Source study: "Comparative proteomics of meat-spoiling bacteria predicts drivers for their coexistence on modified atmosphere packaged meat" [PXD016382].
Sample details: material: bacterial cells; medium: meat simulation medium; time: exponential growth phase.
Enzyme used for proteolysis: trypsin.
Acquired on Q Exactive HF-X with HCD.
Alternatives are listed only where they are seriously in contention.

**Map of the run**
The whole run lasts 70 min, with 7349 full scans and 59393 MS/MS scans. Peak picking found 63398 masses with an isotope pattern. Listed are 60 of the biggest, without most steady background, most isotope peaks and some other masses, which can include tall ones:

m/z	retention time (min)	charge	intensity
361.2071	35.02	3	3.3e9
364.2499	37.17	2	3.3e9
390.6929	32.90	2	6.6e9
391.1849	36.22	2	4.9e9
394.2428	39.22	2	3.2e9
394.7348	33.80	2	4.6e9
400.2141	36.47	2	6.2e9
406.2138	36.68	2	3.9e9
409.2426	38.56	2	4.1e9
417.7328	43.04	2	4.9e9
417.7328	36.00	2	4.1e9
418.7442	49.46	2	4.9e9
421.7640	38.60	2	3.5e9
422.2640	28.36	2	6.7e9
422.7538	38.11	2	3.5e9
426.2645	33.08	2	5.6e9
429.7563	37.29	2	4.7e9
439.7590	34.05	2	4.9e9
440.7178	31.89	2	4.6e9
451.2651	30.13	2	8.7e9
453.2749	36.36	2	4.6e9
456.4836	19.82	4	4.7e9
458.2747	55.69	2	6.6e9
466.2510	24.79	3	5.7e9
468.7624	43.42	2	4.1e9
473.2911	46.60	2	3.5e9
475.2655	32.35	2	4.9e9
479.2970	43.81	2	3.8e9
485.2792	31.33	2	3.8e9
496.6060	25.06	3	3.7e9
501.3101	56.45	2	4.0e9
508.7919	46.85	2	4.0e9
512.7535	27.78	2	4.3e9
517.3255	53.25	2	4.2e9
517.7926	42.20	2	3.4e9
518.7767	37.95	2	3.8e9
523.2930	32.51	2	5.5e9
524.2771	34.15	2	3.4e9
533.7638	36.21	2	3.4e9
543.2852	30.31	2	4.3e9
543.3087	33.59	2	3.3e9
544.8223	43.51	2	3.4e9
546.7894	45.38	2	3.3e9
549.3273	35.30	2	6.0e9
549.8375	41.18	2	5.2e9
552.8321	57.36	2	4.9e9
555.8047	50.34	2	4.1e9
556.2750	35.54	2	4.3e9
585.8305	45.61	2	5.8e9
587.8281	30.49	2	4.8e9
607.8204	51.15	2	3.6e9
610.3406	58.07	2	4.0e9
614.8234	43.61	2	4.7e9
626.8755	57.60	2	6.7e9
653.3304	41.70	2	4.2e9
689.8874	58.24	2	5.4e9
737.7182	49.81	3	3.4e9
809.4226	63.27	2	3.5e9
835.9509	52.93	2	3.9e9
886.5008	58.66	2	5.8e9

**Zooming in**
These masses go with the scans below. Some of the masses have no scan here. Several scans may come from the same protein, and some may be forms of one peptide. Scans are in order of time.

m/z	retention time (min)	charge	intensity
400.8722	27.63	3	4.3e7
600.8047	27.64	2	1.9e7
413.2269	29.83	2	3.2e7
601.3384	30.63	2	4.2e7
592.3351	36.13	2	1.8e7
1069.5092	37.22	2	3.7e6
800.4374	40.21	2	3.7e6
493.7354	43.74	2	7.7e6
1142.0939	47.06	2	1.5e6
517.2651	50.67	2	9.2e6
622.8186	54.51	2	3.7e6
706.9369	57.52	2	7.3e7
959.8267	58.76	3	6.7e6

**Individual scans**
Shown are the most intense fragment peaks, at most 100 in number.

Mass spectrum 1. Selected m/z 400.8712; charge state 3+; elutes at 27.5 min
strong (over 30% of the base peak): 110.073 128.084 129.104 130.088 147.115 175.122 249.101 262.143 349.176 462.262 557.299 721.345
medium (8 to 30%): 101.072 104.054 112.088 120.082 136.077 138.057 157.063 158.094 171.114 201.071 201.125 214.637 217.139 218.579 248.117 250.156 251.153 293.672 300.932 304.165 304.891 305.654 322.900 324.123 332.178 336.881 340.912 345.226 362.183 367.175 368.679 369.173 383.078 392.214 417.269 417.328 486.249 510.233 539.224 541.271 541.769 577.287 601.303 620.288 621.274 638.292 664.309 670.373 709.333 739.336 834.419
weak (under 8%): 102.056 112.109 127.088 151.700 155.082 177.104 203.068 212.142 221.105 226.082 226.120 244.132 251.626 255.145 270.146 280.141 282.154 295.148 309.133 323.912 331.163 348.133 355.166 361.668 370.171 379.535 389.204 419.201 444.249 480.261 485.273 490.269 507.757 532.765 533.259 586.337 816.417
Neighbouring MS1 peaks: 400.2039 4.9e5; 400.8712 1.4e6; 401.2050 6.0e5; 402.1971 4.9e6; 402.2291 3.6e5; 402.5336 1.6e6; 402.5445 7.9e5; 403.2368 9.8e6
Putative IDs:
1. TQHLGSDLSDK [0.99]
Identified fragments: 147.115 is y1, 262.143 is y2, 349.176 is y3, 462.262 is y4, 577.287 is y5, 664.309 is y6, 721.345 is y7, 834.419 is y8, 486.249 is y9^2, 367.175 is b3, 480.261 is b4, 739.336 is b7, 370.171 is b7^2, 129.104 is y1-H2O, 130.088 is y1-NH3, 244.132 is y2-H2O, 331.163 is y3-H2O, 444.249 is y4-H2O, 280.141 is y5-H2O^2, 816.417 is y8-H2O, 541.271 is y10-H2O^2, 541.769 is y10-NH3^2, 361.668 is b7-NH3^2, 101.072 is imm. Q, 110.073 is imm. H

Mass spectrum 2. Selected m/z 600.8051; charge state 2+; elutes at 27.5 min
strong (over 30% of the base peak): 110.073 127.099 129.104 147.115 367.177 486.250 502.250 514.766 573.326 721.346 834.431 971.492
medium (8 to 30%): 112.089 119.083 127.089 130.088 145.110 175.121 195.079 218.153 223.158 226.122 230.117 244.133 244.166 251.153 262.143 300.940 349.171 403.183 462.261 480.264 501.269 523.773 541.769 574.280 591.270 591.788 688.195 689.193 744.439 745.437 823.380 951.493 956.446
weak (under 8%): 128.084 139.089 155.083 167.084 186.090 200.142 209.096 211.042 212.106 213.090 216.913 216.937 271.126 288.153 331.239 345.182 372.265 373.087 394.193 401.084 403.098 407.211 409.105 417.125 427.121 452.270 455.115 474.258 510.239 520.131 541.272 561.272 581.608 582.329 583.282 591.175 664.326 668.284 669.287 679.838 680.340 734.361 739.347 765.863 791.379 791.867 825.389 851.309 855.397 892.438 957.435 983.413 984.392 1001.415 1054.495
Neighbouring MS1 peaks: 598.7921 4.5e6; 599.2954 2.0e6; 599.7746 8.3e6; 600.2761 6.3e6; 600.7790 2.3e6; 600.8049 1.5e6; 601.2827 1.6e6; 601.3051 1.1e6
The same neutral mass as scan 1, in a different charge state and at about the same time. The peaks in common include scan 1's b4, b7, y1, y2, y4, y7, y8 and y9^2.
Putative IDs:
1. TQHLGSDLSDK [0.99]
Identified fragments: 147.115 is y1, 262.143 is y2, 462.261 is y4, 664.326 is y6, 721.346 is y7, 834.431 is y8, 971.492 is y9, 486.250 is y9^2, 230.117 is b2, 367.177 is b3, 480.264 is b4, 739.347 is b7, 1054.495 is b10, 129.104 is y1-H2O, 130.088 is y1-NH3, 244.133 is y2-H2O, 541.272 is y10-H2O^2, 541.769 is y10-NH3^2, 212.106 is b2-H2O, 213.090 is b2-NH3, 452.270 is a4, 110.073 is imm. H

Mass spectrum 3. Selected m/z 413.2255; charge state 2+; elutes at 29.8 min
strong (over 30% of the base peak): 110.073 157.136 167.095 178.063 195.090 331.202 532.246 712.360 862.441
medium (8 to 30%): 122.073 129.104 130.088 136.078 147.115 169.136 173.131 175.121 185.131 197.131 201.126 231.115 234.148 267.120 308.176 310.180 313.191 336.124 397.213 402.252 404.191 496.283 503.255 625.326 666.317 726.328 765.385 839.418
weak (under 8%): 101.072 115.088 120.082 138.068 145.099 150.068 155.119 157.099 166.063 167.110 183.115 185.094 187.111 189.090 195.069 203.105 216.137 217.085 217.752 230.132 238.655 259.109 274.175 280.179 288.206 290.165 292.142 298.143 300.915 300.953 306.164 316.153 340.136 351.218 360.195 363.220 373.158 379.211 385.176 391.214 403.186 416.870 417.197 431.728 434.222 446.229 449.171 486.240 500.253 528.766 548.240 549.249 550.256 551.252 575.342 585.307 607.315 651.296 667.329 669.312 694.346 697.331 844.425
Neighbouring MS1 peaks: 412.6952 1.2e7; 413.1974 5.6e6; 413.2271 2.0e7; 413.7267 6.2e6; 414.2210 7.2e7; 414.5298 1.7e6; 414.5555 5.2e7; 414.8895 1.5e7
Putative IDs:
1. ISEVSYK [0.98]
Identified fragments: 147.115 is y1, 310.180 is y2, 397.213 is y3, 496.283 is y4, 625.326 is y5, 712.360 is y6, 201.126 is b2, 129.104 is y1-H2O, 130.088 is y1-NH3, 607.315 is y5-H2O, 694.346 is y6-H2O, 183.115 is b2-H2O, 173.131 is a2, 298.143 is internal SEV-H2O, 316.153 is internal SEV, 403.186 is internal SEVS, 136.078 is imm. Y

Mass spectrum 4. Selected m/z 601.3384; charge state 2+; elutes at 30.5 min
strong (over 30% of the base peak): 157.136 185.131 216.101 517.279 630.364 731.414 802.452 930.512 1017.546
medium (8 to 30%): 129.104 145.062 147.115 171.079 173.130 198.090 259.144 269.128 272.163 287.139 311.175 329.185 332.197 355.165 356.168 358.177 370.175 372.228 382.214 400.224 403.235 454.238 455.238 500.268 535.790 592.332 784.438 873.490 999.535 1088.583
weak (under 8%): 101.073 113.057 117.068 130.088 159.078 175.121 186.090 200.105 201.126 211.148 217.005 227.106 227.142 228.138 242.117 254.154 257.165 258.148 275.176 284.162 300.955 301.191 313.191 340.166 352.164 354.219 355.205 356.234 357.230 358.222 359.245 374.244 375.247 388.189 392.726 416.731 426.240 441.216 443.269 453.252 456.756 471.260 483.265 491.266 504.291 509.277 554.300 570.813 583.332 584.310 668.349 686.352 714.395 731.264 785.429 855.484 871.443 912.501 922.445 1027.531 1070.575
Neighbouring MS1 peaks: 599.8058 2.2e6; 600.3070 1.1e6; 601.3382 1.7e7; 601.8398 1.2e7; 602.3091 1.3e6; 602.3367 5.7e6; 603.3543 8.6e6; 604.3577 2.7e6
Putative IDs:
1. LASGAATLNAGQK [0.99]
Identified fragments: 147.115 is y1, 275.176 is y2, 332.197 is y3, 403.235 is y4, 517.279 is y5, 630.364 is y6, 731.414 is y7, 802.452 is y8, 873.490 is y9, 930.512 is y10, 1017.546 is y11, 509.277 is y11^2, 1088.583 is y12, 185.131 is b2, 272.163 is b3, 329.185 is b4, 400.224 is b5, 471.260 is b6, 129.104 is y1-H2O, 130.088 is y1-NH3, 257.165 is y2-H2O, 258.148 is y2-NH3, 784.438 is y8-H2O, 785.429 is y8-NH3, 392.726 is y8-H2O^2, 855.484 is y9-H2O, 912.501 is y10-H2O, 456.756 is y10-H2O^2, 999.535 is y11-H2O, 500.268 is y11-H2O^2, 1070.575 is y12-H2O, 535.790 is y12-H2O^2, 254.154 is b3-H2O, 311.175 is b4-H2O, 382.214 is b5-H2O, 453.252 is b6-H2O, 554.300 is b7-H2O, 157.136 is a2, 301.191 is a4, 372.228 is a5, 443.269 is a6, 592.332 is precursor-H2O^2, 117.068 is internal SG-CO, 145.062 is internal SG, 159.078 is internal AS, 186.090 is internal NA, 198.090 is internal ASG-H2O, 200.105 is internal GAA, 216.101 is internal ASG, 228.138 is internal LN, 287.139 is internal ASGA, 101.073 is imm. Q

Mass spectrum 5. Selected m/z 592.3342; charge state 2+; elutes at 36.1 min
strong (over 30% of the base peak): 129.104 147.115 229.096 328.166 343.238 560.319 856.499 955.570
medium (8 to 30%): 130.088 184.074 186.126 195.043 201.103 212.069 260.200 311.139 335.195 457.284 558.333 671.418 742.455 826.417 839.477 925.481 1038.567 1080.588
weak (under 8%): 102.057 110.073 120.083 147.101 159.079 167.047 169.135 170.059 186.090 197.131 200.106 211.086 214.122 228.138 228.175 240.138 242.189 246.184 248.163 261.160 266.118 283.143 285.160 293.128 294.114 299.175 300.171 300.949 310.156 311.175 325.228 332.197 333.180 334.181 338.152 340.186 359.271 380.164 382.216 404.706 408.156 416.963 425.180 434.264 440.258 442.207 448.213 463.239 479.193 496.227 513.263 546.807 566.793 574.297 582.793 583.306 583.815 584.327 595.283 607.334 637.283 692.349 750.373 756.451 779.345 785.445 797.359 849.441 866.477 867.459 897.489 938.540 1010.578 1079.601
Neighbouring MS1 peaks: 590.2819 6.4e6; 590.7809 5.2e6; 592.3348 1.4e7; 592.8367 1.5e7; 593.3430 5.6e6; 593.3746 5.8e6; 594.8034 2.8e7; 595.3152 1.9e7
Putative IDs:
1. NNVNALTNPVK [0.99]
Identified fragments: 147.115 is y1, 246.184 is y2, 343.238 is y3, 457.284 is y4, 558.333 is y5, 671.418 is y6, 742.455 is y7, 856.499 is y8, 955.570 is y9, 229.096 is b2, 328.166 is b3, 442.207 is b4, 129.104 is y1-H2O, 130.088 is y1-NH3, 228.175 is y2-H2O, 325.228 is y3-H2O, 440.258 is y4-NH3, 839.477 is y8-NH3, 938.540 is y9-NH3, 211.086 is b2-H2O, 212.069 is b2-NH3, 310.156 is b3-H2O, 311.139 is b3-NH3, 425.180 is b4-NH3, 201.103 is a2, 300.171 is a3, 583.815 is precursor-NH3^2, 169.135 is internal PV-CO, 186.090 is internal NA, 186.126 is internal NV-CO, 197.131 is internal PV, 214.122 is internal NV, 285.160 is internal VNA, 299.175 is internal NAL, 311.175 is internal NPV
Likely co-fragmented peptide: RIENPSEVLK, 2+, precursor 592.84. Ions: 260.200 is y2, 359.271 is y3, 826.417 is b7, 925.481 is b8, 1038.567 is b9

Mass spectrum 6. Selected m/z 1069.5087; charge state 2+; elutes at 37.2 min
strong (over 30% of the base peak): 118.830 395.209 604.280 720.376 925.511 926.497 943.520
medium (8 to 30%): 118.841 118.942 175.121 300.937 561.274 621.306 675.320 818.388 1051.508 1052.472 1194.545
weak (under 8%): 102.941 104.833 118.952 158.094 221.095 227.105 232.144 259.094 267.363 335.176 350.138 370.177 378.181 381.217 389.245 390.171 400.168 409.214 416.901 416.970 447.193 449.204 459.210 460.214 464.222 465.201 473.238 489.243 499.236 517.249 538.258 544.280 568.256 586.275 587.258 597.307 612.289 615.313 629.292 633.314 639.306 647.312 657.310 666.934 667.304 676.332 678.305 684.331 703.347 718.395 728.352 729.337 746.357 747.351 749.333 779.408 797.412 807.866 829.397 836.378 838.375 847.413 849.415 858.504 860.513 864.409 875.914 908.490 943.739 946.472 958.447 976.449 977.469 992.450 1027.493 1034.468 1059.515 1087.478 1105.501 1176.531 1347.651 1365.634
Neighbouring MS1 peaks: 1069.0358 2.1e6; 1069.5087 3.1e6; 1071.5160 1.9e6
Putative IDs: none found

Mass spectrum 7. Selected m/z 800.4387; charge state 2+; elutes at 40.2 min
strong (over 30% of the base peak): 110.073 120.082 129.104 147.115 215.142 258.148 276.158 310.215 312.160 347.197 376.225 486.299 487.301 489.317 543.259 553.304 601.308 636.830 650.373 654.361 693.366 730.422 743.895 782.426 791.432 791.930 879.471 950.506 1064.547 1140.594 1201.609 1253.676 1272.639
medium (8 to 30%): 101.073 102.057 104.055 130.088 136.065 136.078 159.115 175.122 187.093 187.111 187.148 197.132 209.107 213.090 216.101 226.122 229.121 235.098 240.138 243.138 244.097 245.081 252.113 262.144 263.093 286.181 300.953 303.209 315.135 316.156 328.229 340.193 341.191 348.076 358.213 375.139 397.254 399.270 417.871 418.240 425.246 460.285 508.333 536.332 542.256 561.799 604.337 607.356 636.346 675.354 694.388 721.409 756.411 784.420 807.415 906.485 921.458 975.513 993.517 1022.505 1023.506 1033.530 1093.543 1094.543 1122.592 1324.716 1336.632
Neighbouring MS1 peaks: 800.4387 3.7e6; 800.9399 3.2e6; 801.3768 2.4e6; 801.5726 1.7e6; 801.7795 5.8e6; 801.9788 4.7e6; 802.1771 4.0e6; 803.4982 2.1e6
Putative IDs:
1. ITIAHNAGQSFIAEK [0.99]
Identified fragments: 147.115 is y1, 276.158 is y2, 347.197 is y3, 460.285 is y4, 607.356 is y5, 694.388 is y6, 879.471 is y8, 950.506 is y9, 1064.547 is y10, 1201.609 is y11, 601.308 is y11^2, 1272.639 is y12, 636.830 is y12^2, 693.366 is y13^2, 743.895 is y14^2, 215.142 is b2, 328.229 is b3, 399.270 is b4, 536.332 is b5, 650.373 is b6, 721.409 is b7, 906.485 is b9, 993.517 is b10, 1140.594 is b11, 1253.676 is b12, 1324.716 is b13, 129.104 is y1-H2O, 130.088 is y1-NH3, 258.148 is y2-H2O, 197.132 is b2-H2O, 310.215 is b3-H2O, 975.513 is b10-H2O, 1122.592 is b11-H2O, 561.799 is b11-H2O^2, 187.148 is a2, 508.333 is a5, 791.432 is precursor-H2O^2, 791.930 is precursor-NH3^2, 209.107 is internal AH, 216.101 is internal QS, 252.113 is internal HN, 286.181 is internal TIA, 101.073 is imm. Q, 102.057 is imm. E, 110.073 is imm. H, 120.082 is imm. F

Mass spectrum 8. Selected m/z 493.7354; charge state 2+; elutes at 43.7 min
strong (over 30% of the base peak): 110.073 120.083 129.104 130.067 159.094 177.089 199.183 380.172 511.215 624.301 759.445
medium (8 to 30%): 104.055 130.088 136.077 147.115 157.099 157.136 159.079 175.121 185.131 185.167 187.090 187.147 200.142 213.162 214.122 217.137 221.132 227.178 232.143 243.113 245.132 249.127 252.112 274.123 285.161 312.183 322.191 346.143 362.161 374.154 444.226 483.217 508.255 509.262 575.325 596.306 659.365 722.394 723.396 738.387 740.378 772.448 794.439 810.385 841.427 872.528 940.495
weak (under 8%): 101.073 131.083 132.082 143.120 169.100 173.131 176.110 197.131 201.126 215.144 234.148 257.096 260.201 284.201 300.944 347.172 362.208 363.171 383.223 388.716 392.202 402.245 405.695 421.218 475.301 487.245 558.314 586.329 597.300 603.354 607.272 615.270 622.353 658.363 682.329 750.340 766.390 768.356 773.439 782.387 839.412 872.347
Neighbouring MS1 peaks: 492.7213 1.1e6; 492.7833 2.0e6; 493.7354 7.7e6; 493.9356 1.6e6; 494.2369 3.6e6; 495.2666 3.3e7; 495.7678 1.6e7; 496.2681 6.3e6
Putative IDs:
1. HNQMIWSA [0.95]
Identified fragments: 177.089 is y2, 363.171 is y3, 252.112 is b2, 380.172 is b3, 511.215 is b4, 624.301 is b5, 810.385 is b6, 405.695 is b6^2, 159.079 is y2-H2O, 362.161 is b3-H2O, 607.272 is b5-NH3, 483.217 is a4, 596.306 is a5, 782.387 is a6, 374.154 is internal NQM, 101.073 is imm. Q, 104.055 is imm. M, 110.073 is imm. H, 159.094 is imm. W
Likely co-fragmented peptide: ILGVQLQSK, 2+, precursor 493.31. Ions: 147.115 is y1, 227.178 is b2, 234.148 is y2, 284.201 is b3, 362.208 is y3, 603.354 is y5, 759.445 is y7, 872.528 is y8

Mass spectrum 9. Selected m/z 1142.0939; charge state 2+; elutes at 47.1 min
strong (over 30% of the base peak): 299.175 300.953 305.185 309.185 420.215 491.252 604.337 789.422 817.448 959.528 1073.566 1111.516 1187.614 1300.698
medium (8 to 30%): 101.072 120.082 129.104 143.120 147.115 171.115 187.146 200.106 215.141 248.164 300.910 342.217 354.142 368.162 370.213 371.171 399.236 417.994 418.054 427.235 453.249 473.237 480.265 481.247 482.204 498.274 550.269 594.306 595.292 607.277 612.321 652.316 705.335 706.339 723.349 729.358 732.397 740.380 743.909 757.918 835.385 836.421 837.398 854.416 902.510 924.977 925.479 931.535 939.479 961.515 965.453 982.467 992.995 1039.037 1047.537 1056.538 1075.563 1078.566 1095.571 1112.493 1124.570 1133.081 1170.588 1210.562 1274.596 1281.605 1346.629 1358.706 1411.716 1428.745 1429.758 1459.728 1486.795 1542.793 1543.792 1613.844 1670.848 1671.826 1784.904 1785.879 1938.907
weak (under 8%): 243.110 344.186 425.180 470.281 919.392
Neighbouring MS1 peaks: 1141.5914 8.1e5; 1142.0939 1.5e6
Putative IDs:
1. GLQAGANGANQLNNGLGQLADGTK isolated at M+1 [0.99]
Identified fragments: 147.115 is y1, 248.164 is y2, 305.185 is y3, 420.215 is y4, 491.252 is y5, 604.337 is y6, 732.397 is y7, 789.422 is y8, 902.510 is y9, 959.528 is y10, 1073.566 is y11, 1187.614 is y12, 594.306 is y12^2, 1300.698 is y13, 1428.745 is y14, 1542.793 is y15, 1613.844 is y16, 1670.848 is y17, 1784.904 is y18, 1056.538 is y22^2, 171.115 is b2, 299.175 is b3, 370.213 is b4, 427.235 is b5, 498.274 is b6, 612.321 is b7, 740.380 is b9, 854.416 is b10, 982.467 is b11, 1095.571 is b12, 129.104 is y1-H2O, 473.237 is y5-H2O, 1170.588 is y12-NH3, 1411.716 is y14-NH3, 1047.537 is y22-H2O^2, 480.265 is b6-H2O, 481.247 is b6-NH3, 595.292 is b7-NH3, 652.316 is b8-NH3, 723.349 is b9-NH3, 836.421 is b10-H2O, 837.398 is b10-NH3, 965.453 is b11-NH3, 143.120 is a2, 342.217 is a4, 470.281 is a6, 1133.081 is precursor-NH3^2, 200.106 is internal QA, 243.110 is internal NQ, 371.171 is internal GANQ, 101.072 is imm. Q, 1429.758 is y14 M+1, 1543.792 is y15 M+1

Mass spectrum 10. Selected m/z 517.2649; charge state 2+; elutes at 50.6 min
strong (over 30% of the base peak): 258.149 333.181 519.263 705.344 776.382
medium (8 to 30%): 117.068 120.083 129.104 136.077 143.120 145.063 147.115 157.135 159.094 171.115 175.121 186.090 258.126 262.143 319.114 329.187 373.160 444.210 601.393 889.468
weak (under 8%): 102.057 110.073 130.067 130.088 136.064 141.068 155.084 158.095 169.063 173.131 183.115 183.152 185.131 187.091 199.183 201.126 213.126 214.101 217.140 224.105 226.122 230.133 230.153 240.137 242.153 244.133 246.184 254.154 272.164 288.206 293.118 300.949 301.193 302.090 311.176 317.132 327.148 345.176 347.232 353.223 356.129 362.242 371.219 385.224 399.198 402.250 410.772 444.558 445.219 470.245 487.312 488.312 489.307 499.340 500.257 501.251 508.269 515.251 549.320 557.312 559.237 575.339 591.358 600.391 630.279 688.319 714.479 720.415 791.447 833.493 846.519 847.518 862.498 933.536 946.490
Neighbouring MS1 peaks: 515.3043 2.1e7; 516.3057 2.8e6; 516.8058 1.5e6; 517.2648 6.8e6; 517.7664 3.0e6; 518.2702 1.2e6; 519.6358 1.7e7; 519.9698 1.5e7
Putative IDs:
1. SGIAWWADK [0.99]
Identified fragments: 147.115 is y1, 262.143 is y2, 333.181 is y3, 519.263 is y4, 705.344 is y5, 776.382 is y6, 889.468 is y7, 946.490 is y8, 145.063 is b2, 258.149 is b3, 329.187 is b4, 129.104 is y1-H2O, 130.088 is y1-NH3, 244.133 is y2-H2O, 501.251 is y4-H2O, 688.319 is y5-NH3, 240.137 is b3-H2O, 311.176 is b4-H2O, 117.068 is a2, 230.153 is a3, 301.193 is a4, 143.120 is internal GI-CO, 157.135 is internal IA-CO, 171.115 is internal GI, 185.131 is internal IA, 230.133 is internal AW-CO, 242.153 is internal GIA, 258.126 is internal AW, 444.210 is internal AWW, 559.237 is internal WWAD, 159.094 is imm. W

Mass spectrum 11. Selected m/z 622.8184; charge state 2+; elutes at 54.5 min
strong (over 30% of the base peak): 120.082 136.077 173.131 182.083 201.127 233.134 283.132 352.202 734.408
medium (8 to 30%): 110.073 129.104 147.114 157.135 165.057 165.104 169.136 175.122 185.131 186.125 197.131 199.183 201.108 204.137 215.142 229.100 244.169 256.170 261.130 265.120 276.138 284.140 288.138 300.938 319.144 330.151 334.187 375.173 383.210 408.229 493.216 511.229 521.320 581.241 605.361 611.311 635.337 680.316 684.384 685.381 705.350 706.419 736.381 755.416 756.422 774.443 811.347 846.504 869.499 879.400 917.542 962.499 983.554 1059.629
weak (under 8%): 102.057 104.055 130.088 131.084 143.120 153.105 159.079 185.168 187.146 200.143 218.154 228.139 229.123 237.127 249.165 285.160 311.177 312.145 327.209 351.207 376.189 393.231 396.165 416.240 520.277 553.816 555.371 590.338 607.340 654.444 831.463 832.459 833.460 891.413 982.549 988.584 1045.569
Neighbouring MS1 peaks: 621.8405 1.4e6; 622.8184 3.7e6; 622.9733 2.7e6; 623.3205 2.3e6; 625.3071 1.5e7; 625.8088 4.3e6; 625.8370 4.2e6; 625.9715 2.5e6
Putative IDs:
1. TIHPWVPMTY [0.99]
Identified fragments: 182.083 is y1, 283.132 is y2, 511.229 is y4, 215.142 is b2, 352.202 is b3, 635.337 is b5, 734.408 is b6, 831.463 is b7, 962.499 is b8, 265.120 is y2-H2O, 396.165 is y3-H2O, 493.216 is y4-H2O, 197.131 is b2-H2O, 187.146 is a2, 607.340 is a5, 330.151 is internal PMT, 383.210 is internal PWV, 611.311 is internal PWVPM, 104.055 is imm. M, 110.073 is imm. H, 136.077 is imm. Y, 832.459 is b7 M+1

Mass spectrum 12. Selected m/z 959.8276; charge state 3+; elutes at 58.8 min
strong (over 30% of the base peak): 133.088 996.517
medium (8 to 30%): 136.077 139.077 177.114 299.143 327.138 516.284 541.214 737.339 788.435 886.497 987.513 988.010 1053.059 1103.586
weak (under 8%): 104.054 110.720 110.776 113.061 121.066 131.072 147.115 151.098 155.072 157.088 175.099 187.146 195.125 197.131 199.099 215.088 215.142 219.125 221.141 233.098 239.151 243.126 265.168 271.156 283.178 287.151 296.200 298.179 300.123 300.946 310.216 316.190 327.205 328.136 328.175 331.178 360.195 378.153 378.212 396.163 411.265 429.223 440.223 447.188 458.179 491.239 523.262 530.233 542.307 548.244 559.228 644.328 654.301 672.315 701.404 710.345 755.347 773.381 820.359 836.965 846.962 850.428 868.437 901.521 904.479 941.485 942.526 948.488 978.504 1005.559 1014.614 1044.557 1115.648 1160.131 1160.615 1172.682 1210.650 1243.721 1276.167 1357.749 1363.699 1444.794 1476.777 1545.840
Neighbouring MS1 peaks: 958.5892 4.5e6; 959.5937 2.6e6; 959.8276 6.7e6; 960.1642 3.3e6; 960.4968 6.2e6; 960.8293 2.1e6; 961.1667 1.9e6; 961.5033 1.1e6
Putative IDs:
1. YYMTITIPSDFTSNAGTLLSGKPNASK [0.99]
Identified fragments: 147.115 is y1, 516.284 is y5, 701.404 is y7, 788.435 is y8, 901.521 is y9, 1014.614 is y10, 1115.648 is y11, 1172.682 is y12, 1243.721 is y13, 1357.749 is y14, 1444.794 is y15, 1545.840 is y16, 846.962 is y17^2, 904.479 is y18^2, 996.517 is y20^2, 1053.059 is y21^2, 1103.586 is y22^2, 1160.131 is y23^2, 1210.650 is y24^2, 1276.167 is y25^2, 327.138 is b2, 458.179 is b3, 559.228 is b4, 672.315 is b5, 987.513 is y20-H2O^2, 988.010 is y20-NH3^2, 1044.557 is y21-NH3^2, 541.214 is b4-H2O, 654.301 is b5-H2O, 755.347 is b6-H2O, 868.437 is b7-H2O, 299.143 is a2, 187.146 is internal TI-CO, 197.131 is internal TI-H2O, 215.088 is internal MT-H2O, 215.142 is internal TI, 233.098 is internal MT, 283.178 is internal GKP, 298.179 is internal IPS, 300.123 is internal PSD, 316.190 is internal TIT, 378.153 is internal YMT-H2O, 396.163 is internal YMT, 548.244 is internal PSDFT, 104.054 is imm. M, 136.077 is imm. Y

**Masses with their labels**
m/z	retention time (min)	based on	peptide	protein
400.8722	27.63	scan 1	TQHLGSDLSDK	ABC-2 type transporter transmembrane domain-containing protein (A0ABM9VAJ8)
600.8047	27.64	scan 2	TQHLGSDLSDK	ABC-2 type transporter transmembrane domain-containing protein (A0ABM9VAJ8)
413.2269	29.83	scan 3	ISEVSYK	ABC-2 type transporter transmembrane domain-containing protein (A0ABM9VAJ8)
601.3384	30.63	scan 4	LASGAATLNAGQK	ABC-2 type transporter transmembrane domain-containing protein (A0ABM9VAJ8)
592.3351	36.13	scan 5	NNVNALTNPVK	a variant or close relative of ABC-2 type transporter transmembrane domain-containing protein (A0ABM9VAJ8)
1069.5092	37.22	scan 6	not assigned	-
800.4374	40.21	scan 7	ITIAHNAGQSFIAEK	ABC-2 type transporter transmembrane domain-containing protein (A0ABM9VAJ8)
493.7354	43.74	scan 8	HNQMIWSA	ABC-2 type transporter transmembrane domain-containing protein (A0ABM9VAJ8)
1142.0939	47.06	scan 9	GLQAGANGANQLNNGLGQLADGTK isolated at M+1	ABC-2 type transporter transmembrane domain-containing protein (A0ABM9VAJ8)
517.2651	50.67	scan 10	SGIAWWADK	ABC-2 type transporter transmembrane domain-containing protein (A0ABM9VAJ8)
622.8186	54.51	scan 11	TIHPWVPMTY	ABC-2 type transporter transmembrane domain-containing protein (A0ABM9VAJ8)
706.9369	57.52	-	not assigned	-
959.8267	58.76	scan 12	YYMTITIPSDFTSNAGTLLSGKPNASK	ABC-2 type transporter transmembrane domain-containing protein (A0ABM9VAJ8)

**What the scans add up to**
- Scans 1, 2, 3, 4, 5, 7, 8, 9, 10, 11 and 12: 10 peptides of ABC-2 type transporter transmembrane domain-containing protein (C122C_1667, A0ABM9VAJ8) or of its close relatives.